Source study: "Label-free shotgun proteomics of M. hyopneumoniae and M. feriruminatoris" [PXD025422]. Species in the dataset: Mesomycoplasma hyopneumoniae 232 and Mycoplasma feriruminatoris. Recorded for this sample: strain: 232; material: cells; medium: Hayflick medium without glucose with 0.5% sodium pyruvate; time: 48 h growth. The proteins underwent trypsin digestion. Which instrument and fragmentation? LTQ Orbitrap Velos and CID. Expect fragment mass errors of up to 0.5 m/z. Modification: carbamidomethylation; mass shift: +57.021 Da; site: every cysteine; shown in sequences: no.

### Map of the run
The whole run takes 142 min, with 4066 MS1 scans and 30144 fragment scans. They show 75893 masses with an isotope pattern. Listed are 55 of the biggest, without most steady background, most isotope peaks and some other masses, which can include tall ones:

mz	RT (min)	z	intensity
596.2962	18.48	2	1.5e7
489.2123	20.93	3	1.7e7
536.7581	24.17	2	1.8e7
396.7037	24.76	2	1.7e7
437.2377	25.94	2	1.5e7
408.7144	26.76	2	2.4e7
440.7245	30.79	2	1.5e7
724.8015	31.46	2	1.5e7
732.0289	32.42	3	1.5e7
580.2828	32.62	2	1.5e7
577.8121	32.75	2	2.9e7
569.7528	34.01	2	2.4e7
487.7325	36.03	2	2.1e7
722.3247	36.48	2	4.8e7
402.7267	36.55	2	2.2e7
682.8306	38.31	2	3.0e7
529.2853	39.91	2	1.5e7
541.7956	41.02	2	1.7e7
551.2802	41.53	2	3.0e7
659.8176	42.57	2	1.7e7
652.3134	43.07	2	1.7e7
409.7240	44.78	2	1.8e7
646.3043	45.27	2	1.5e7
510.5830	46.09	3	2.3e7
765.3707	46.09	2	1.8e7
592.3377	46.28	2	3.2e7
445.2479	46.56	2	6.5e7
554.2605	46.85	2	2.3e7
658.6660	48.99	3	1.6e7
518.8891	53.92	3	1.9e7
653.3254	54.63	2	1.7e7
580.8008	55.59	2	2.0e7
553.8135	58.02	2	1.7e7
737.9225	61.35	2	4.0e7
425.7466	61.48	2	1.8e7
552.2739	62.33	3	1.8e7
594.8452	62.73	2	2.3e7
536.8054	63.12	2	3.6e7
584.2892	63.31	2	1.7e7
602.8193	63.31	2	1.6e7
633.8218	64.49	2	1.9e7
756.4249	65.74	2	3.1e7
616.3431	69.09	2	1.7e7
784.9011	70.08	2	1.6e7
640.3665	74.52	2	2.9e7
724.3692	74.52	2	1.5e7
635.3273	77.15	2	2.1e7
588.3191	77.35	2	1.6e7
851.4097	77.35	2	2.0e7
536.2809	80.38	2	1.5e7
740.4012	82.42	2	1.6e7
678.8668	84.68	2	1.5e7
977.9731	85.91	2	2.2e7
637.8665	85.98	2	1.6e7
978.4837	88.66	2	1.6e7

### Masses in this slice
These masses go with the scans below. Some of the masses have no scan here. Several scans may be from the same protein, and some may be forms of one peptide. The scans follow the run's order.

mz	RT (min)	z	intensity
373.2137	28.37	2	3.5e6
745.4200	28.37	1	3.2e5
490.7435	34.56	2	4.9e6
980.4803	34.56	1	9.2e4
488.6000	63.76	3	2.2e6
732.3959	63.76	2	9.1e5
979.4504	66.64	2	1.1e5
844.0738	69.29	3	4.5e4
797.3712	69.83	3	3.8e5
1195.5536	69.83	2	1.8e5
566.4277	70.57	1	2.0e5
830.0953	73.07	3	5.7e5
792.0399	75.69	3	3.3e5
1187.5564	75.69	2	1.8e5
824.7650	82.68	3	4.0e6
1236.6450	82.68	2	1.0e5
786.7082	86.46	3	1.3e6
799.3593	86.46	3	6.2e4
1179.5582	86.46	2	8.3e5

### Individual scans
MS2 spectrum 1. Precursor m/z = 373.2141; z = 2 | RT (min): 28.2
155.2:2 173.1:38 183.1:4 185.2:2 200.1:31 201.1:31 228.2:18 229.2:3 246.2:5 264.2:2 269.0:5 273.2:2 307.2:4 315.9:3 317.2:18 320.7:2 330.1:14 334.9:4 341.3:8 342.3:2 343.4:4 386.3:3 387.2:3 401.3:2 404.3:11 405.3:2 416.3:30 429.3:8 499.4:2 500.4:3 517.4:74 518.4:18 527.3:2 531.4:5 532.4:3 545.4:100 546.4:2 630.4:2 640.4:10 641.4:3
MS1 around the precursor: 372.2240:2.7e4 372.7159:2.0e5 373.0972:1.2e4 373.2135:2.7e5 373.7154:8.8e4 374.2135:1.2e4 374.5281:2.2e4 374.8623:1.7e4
Peak annotations: 246.2 is y(2) +AR, 317.2 is y(3) +A, 416.3 is y(4) +V, 545.4 is y(5) +E, 273.2 is y(5)++, 330.1 is b(3) +SLE, 429.3 is b(4) +V, 500.4 is b(5) +A, 228.2 is y(2)-H2O, 527.3 is y(5)-H2O, 640.4 is y(6)-H2O, 183.1 is b(2)-H2O, 173.1 is a(2), 546.4 is y(5) M+1
Ranked matches:
* SLEVAAR (very likely, 95%)
Protein: Phosphotriesterase-related protein (mhp389, Q600R5, Mesomycoplasma hyopneumoniae)

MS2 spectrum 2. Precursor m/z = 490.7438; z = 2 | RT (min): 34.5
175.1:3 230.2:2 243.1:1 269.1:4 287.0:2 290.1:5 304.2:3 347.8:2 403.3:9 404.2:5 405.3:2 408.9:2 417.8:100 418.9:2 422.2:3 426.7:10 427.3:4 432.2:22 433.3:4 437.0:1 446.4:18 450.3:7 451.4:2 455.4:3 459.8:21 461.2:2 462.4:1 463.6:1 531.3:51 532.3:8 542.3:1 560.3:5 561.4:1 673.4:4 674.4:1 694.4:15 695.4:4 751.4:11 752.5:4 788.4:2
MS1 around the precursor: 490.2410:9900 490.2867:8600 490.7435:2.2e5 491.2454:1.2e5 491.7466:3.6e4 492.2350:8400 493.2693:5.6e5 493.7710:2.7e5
Peak annotations: 175.1 is y(1) +R, 290.1 is y(2) +D, 403.3 is y(3) +I, 531.3 is y(5) +GA, 694.4 is y(6) +Y, 347.8 is y(6)++, 751.4 is y(7) +G, 426.7 is y(8)++ +T, 455.4 is y(9)++ +G, 230.2 is b(3) +AGT, 450.3 is b(5) +GY, 417.8 is y(8)-H2O++, 446.4 is y(9)-H2O++, 269.1 is b(4)-H2O, 432.2 is b(5)-H2O, 560.3 is b(7)-H2O, 673.4 is b(8)-H2O, 788.4 is b(9)-H2O, 422.2 is a(5), 451.4 is b(5) M+1, 532.3 is y(5) M+1, 561.4 is b(7)-H2O M+1, 674.4 is b(8)-H2O M+1, 695.4 is y(6) M+1, 752.5 is y(7) M+1
Ranked matches:
* AGTGYGAIDR (near certain, 99%)
Protein: Phosphotriesterase-related protein (mhp389, Q600R5, Mesomycoplasma hyopneumoniae)

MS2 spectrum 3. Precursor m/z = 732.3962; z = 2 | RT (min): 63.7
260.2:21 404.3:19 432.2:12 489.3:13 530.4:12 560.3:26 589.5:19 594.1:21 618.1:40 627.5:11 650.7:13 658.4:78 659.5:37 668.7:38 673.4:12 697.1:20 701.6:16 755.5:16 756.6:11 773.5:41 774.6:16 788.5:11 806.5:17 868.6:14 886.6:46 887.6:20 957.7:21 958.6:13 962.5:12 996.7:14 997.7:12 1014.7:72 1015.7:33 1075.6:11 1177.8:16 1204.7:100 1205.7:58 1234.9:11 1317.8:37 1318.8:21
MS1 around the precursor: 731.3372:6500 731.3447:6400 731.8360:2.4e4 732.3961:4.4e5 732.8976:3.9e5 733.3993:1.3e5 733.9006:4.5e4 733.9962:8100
Against scan 2, the neutral mass is about 483.30 Da heavier. Moved by the same mass: that scan's y(1) to 658.4 (y(5) here), y(2) to 773.5 (y(6) here), y(3) to 886.6 (y(7) here), y(5) to 1014.7 (y(9) here), y(6) to 1177.8 (y(10) here).
Peak annotations: 260.2 is y(2) +LK, 658.4 is y(5) +RLE, 773.5 is y(6) +D, 886.6 is y(7) +I, 957.7 is y(8) +A, 1014.7 is y(9) +G, 1177.8 is y(10) +Y, 589.5 is y(10)++, 1234.9 is y(11) +G, 618.1 is y(11)++, 668.7 is y(12)++ +T, 697.1 is y(13)++ +G, 806.5 is b(9), 962.5 is b(10) +R, 1075.6 is b(11) +L, 1204.7 is b(12) +E, 1317.8 is b(13) +L, 755.5 is y(6)-H2O, 868.6 is y(7)-H2O, 996.7 is y(9)-H2O, 432.2 is b(5)-H2O, 489.3 is b(6)-H2O, 560.3 is b(7)-H2O, 673.4 is b(8)-H2O, 788.5 is b(9)-H2O, 659.5 is y(5) M+1, 774.6 is y(6) M+1, 887.6 is y(7) M+1, 958.6 is y(8) M+1, 1015.7 is y(9) M+1, 1205.7 is b(12) M+1, 1318.8 is b(13) M+1
Ranked matches:
* AGTGYGAIDRLELK (near certain, 99%)
Protein: Phosphotriesterase-related protein (mhp389, Q600R5, Mesomycoplasma hyopneumoniae)

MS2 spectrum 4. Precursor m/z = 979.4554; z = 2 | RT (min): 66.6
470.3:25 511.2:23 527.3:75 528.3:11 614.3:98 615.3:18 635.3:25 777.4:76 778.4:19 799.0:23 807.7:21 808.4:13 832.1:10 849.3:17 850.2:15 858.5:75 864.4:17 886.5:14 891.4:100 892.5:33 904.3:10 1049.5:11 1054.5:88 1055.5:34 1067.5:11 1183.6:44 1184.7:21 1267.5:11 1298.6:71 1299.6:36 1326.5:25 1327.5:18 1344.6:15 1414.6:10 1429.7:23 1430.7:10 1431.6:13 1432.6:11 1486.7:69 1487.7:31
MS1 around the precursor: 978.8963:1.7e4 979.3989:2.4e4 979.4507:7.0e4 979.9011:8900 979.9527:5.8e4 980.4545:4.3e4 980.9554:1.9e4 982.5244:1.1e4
Peak annotations: 470.3 is y(4), 527.3 is y(5) +G, 614.3 is y(6) +S, 777.4 is y(7) +Y, 891.4 is y(8) +N, 1054.5 is y(9) +Y, 1183.6 is y(10) +E, 1298.6 is y(11) +D, 1429.7 is y(12) +M, 1486.7 is y(13) +G, 858.5 is y(15)++ +TQ, 904.3 is b(8), 1067.5 is b(9) +Y, 1344.6 is b(11) +NY, 1431.6 is b(12) +S, 799.0 is y(14)-H2O++, 511.2 is b(5)-H2O, 886.5 is b(8)-H2O, 1049.5 is b(9)-H2O, 1326.5 is b(11)-H2O, 1414.6 is b(12)-NH3, 528.3 is y(5) M+1, 615.3 is y(6) M+1, 778.4 is y(7) M+1, 892.5 is y(8) M+1, 1055.5 is y(9) M+1, 1184.7 is y(10) M+1, 1299.6 is y(11) M+1, 1430.7 is y(12) M+1, 1432.6 is b(12) M+1, 1487.7 is y(13) M+1
Ranked matches:
* EITQGMDEYNYSGPVVR (near certain, 99%)
Protein: Phosphotriesterase-related protein (mhp389, Q600R5, Mesomycoplasma hyopneumoniae)

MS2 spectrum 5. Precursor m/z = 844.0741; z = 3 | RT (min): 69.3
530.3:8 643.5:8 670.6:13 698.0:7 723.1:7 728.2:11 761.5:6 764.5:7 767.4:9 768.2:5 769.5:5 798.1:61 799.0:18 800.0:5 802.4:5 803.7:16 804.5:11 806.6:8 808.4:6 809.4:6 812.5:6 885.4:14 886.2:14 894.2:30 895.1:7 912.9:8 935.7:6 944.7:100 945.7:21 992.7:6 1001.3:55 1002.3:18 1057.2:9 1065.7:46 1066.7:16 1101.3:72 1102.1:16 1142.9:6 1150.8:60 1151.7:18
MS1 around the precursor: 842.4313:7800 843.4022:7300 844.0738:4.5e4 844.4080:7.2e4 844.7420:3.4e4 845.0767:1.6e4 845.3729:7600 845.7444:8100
Peak annotations: 670.6 is y(11)++, 728.2 is y(12)++ +D, 894.2 is y(15)++ +QGM(ox), 944.7 is y(16)++ +T, 1065.7 is y(18)++ +EI, 1101.3 is y(19)++ +A, 1150.8 is y(20)++ +V, 767.4 is y(20)+++, 530.3 is b(5), 643.5 is b(6) +I, 1001.3 is y(17)++ or b(18)++
Ranked matches:
* MVVAEITQGM(ox)DEYNYSGPVVRR (very likely, 90%)
Protein: Phosphotriesterase-related protein (mhp389, Q600R5, Mesomycoplasma hyopneumoniae)

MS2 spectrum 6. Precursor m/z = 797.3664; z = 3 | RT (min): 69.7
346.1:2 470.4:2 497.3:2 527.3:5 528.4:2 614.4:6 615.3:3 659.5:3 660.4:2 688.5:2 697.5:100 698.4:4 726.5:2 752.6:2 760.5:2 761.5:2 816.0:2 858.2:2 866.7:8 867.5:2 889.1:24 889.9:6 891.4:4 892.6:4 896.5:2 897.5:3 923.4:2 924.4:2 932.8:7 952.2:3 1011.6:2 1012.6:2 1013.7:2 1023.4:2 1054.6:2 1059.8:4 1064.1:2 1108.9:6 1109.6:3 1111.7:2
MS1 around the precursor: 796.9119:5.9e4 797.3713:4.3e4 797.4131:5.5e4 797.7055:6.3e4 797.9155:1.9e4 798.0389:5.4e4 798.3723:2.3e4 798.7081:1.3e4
Against scan 4, the neutral mass is about 432.18 Da heavier. Shared peaks include scan 4's y(5), y(6) and y(8).
Peak annotations: 527.3 is y(5), 614.4 is y(6) +S, 891.4 is y(8) +NY, 866.7 is y(15)++, 659.5 is b(6), 889.1 is b(15)++, 528.4 is y(5) M+1, 615.3 is y(6) M+1
Ranked matches:
* M(ox)VVAEITQGM(ox)DEYNYSGPVVR (very likely, 90%)
Protein: Phosphotriesterase-related protein (mhp389, Q600R5, Mesomycoplasma hyopneumoniae)

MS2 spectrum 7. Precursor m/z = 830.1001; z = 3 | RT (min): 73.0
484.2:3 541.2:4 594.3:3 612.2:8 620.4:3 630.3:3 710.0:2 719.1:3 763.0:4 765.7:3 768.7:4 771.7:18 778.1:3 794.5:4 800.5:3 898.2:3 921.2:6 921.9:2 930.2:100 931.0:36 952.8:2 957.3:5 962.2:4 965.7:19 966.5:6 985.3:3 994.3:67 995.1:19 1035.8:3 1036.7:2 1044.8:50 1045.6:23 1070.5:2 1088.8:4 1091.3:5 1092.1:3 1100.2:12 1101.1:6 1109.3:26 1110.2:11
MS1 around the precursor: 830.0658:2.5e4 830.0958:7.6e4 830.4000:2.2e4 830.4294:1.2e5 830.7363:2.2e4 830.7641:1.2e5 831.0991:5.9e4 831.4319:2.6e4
Peak annotations: 1070.5 is y(10), 719.1 is y(13)++ +HTQ, 930.2 is y(17)++, 965.7 is y(18)++ +A, 994.3 is y(19)++ +G, 1044.8 is y(20)++ +T, 1109.3 is y(21)++ +E, 630.3 is b(7), 771.7 is y(22)-H2O+++, 484.2 is b(5)-H2O, 541.2 is b(6)-H2O, 612.2 is b(7)-H2O, 1100.2 is y(21)-H2O++ or b(21)++
Ranked matches:
* ASIETGAPILVHTQLGTM(ox)AYEAAK (near certain, 99%)
Protein: Phosphotriesterase-related protein (mhp389, Q600R5, Mesomycoplasma hyopneumoniae)

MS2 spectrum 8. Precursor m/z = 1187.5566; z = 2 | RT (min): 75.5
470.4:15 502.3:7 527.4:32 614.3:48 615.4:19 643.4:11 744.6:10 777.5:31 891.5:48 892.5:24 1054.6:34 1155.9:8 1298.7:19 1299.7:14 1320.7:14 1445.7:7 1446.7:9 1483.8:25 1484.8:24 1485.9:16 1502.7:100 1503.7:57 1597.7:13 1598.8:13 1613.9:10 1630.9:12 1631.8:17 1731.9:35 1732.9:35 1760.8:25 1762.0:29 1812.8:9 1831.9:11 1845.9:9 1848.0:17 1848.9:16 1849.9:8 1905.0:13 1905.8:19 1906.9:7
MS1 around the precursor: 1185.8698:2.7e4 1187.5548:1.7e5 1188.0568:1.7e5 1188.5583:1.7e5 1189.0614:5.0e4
Against scan 6, this peptide measures about 15.98 Da lighter. Shared peaks include that scan's y(5), y(6) and y(8). Shifted by that mass: that scan's b(6) to 643.4.
Peak annotations: 470.4 is y(4), 527.4 is y(5) +G, 614.3 is y(6) +S, 777.5 is y(7) +Y, 891.5 is y(8) +N, 1054.6 is y(9) +Y, 1298.7 is y(11) +DE, 1445.7 is y(12) +M(ox), 1502.7 is y(13) +G, 1630.9 is y(14) +Q, 1731.9 is y(15) +T, 643.4 is b(6), 744.6 is b(7) +T, 1320.7 is b(12), 1483.8 is b(13) +Y, 1597.7 is b(14) +N, 1760.8 is b(15) +Y, 1848.0 is b(16) +S, 1905.0 is b(17) +G, 502.3 is a(5), 892.5 is y(8) M+1, 1299.7 is y(11) M+1, 1484.8 is b(13) M+1, 1503.7 is y(13) M+1, 1598.8 is b(14) M+1, 1732.9 is y(15) M+1, 1762.0 is b(15) M+1, 1848.9 is b(16) M+1, 1905.8 is b(17) M+1
Ranked matches:
* MVVAEITQGM(ox)DEYNYSGPVVR (near certain, 99%)
Protein: Phosphotriesterase-related protein (mhp389, Q600R5, Mesomycoplasma hyopneumoniae)

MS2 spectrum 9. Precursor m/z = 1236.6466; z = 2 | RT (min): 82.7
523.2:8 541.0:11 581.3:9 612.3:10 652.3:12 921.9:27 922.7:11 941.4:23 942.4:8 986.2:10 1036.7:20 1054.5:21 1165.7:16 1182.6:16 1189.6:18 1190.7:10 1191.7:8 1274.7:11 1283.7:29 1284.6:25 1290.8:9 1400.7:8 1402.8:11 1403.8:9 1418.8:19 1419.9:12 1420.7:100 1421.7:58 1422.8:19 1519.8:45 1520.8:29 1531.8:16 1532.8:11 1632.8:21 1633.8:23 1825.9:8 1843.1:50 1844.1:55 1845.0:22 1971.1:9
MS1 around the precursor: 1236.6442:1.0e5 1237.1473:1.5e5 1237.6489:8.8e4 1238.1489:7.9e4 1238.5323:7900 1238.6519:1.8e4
Against scan 7, the neutral mass is about 16.00 Da lighter. Shifted by that mass, divided by the ion's charge: scan 7's y(10) to 1054.5, y(17)++ to 921.9, y(19)++ to 986.2, y(20)++ to 1036.7.
Peak annotations: 581.3 is y(5), 652.3 is y(6) +A, 941.4 is y(9) +GTM, 1054.5 is y(10) +L, 1182.6 is y(11) +Q, 1283.7 is y(12) +T, 1420.7 is y(13) +H, 1519.8 is y(14) +V, 1632.8 is y(15) +L, 1843.1 is y(17) +PI, 921.9 is y(17)++, 1971.1 is y(19) +GA, 986.2 is y(19)++, 1036.7 is y(20)++ +T, 1189.6 is b(12), 1290.8 is b(13) +T, 1418.8 is b(14) +Q, 1531.8 is b(15) +L, 1165.7 is y(11)-NH3, 1402.8 is y(13)-H2O, 1825.9 is y(17)-NH3, 612.3 is b(7)-H2O, 1400.7 is b(14)-H2O, 942.4 is y(9) M+1, 1190.7 is b(12) M+1, 1284.6 is y(12) M+1, 1403.8 is y(13)-H2O M+1, 1419.9 is b(14) M+1, 1421.7 is y(13) M+1, 1520.8 is y(14) M+1, 1532.8 is b(15) M+1, 1633.8 is y(15) M+1, 1844.1 is y(17) M+1
Ranked matches:
* ASIETGAPILVHTQLGTMAYEAAK (near certain, 99%)
Protein: Phosphotriesterase-related protein (mhp389, Q600R5, Mesomycoplasma hyopneumoniae)

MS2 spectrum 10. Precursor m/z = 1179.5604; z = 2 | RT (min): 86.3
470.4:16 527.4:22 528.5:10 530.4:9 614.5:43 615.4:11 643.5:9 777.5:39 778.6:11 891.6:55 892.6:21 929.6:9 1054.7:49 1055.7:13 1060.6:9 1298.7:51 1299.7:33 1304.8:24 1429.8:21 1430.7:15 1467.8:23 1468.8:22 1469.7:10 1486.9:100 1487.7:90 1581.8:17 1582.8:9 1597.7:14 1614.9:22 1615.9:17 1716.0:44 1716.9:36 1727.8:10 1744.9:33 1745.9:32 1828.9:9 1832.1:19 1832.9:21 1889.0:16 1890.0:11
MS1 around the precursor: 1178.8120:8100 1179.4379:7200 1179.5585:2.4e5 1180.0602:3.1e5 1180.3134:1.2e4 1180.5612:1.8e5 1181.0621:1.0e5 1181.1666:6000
Relative to scan 8, the neutral mass is about 15.99 Da lighter. The peaks in common include that scan's b(6), y(4), y(5), y(6), y(7), y(8), y(9) and y(11). Moved by the same mass: that scan's b(12) to 1304.8, b(13) to 1467.8, b(14) to 1581.8, b(15) to 1744.9, b(16) to 1832.1.
Peak annotations: 470.4 is y(4), 527.4 is y(5) +G, 614.5 is y(6) +S, 777.5 is y(7) +Y, 891.6 is y(8) +N, 1054.7 is y(9) +Y, 1298.7 is y(11) +DE, 1429.8 is y(12) +M, 1486.9 is y(13) +G, 1614.9 is y(14) +Q, 1716.0 is y(15) +T, 1828.9 is y(16) +I, 530.4 is b(5), 643.5 is b(6) +I, 929.6 is b(9) +TQG, 1060.6 is b(10) +M, 1304.8 is b(12) +DE, 1467.8 is b(13) +Y, 1581.8 is b(14) +N, 1744.9 is b(15) +Y, 1832.1 is b(16) +S, 1889.0 is b(17) +G, 1727.8 is b(15)-NH3, 528.5 is y(5) M+1, 615.4 is y(6) M+1, 778.6 is y(7) M+1, 892.6 is y(8) M+1, 1055.7 is y(9) M+1, 1299.7 is y(11) M+1, 1430.7 is y(12) M+1, 1487.7 is y(13) M+1, 1582.8 is b(14) M+1, 1615.9 is y(14) M+1, 1716.9 is y(15) M+1, 1745.9 is b(15) M+1, 1832.9 is b(16) M+1, 1890.0 is b(17) M+1
Ranked matches:
* MVVAEITQGMDEYNYSGPVVR (near certain, 99%)
Protein: Phosphotriesterase-related protein (mhp389, Q600R5, Mesomycoplasma hyopneumoniae)

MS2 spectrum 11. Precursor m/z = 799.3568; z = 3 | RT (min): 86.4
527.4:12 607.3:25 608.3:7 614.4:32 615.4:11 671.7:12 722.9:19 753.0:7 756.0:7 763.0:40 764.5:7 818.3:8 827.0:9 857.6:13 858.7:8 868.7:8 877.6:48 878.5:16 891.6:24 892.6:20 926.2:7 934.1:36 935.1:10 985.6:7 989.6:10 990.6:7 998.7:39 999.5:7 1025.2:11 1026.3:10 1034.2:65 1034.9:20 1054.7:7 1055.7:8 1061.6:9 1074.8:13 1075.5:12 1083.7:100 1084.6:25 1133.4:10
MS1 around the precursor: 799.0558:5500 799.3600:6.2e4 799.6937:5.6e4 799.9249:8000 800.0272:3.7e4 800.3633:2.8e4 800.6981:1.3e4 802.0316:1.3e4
Relative to scan 10, this peptide measures about 37.94 Da heavier. Recurring here: that scan's y(5), y(6), y(8) and y(9).
Peak annotations: 527.4 is y(5), 614.4 is y(6) +S, 891.6 is y(8) +NY, 1054.7 is y(9) +Y, 763.0 is y(13)++, 827.0 is y(14)++ +Q, 877.6 is y(15)++ +T, 934.1 is y(16)++ +I, 998.7 is y(17)++ +E, 1034.2 is y(18)++ +A, 1083.7 is y(19)++ +V, 1133.4 is y(20)++ +V, 607.3 is b(11)++, 671.7 is b(12)++ +E, 989.6 is y(17)-H2O++, 1025.2 is y(18)-H2O++, 615.4 is y(6) M+1
Ranked matches:
* MVVAEITQGMDEYNYSGPVVR plus a calcium ion in place of two protons (+37.947 Da), site not determined (very likely, 90%)
Protein: Phosphotriesterase-related protein (mhp389, Q600R5, Mesomycoplasma hyopneumoniae)

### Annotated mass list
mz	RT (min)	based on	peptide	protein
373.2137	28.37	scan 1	SLEVAAR	mhp389
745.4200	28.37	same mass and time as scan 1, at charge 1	SLEVAAR	mhp389
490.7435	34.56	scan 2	AGTGYGAIDR	mhp389
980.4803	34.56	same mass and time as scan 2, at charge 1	AGTGYGAIDR	mhp389
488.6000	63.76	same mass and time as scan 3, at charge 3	AGTGYGAIDRLELK	mhp389
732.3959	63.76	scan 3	AGTGYGAIDRLELK	mhp389
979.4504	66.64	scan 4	EITQGMDEYNYSGPVVR	mhp389
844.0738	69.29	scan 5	MVVAEITQGM(ox)DEYNYSGPVVRR	mhp389
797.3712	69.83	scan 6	M(ox)VVAEITQGM(ox)DEYNYSGPVVR	mhp389
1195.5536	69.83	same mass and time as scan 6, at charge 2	M(ox)VVAEITQGM(ox)DEYNYSGPVVR	mhp389
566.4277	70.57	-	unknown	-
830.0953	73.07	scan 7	ASIETGAPILVHTQLGTM(ox)AYEAAK	mhp389
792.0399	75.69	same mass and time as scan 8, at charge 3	MVVAEITQGM(ox)DEYNYSGPVVR	mhp389
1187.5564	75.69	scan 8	MVVAEITQGM(ox)DEYNYSGPVVR	mhp389
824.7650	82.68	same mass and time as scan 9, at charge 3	ASIETGAPILVHTQLGTMAYEAAK	mhp389
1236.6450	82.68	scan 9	ASIETGAPILVHTQLGTMAYEAAK	mhp389
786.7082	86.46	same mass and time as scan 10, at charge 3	MVVAEITQGMDEYNYSGPVVR	mhp389
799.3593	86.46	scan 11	MVVAEITQGMDEYNYSGPVVR plus a calcium ion in place of two protons (+37.947 Da), site not determined	mhp389
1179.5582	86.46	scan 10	MVVAEITQGMDEYNYSGPVVR	mhp389

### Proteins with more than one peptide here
- Scans 1, 2, 3, 4, 5, 6, 7, 8, 9, 10 and 11: 7 peptides of Phosphotriesterase-related protein (mhp389, Q600R5, Mesomycoplasma hyopneumoniae). These scans cover residues 121-142 and 152-196 of its 350 residues.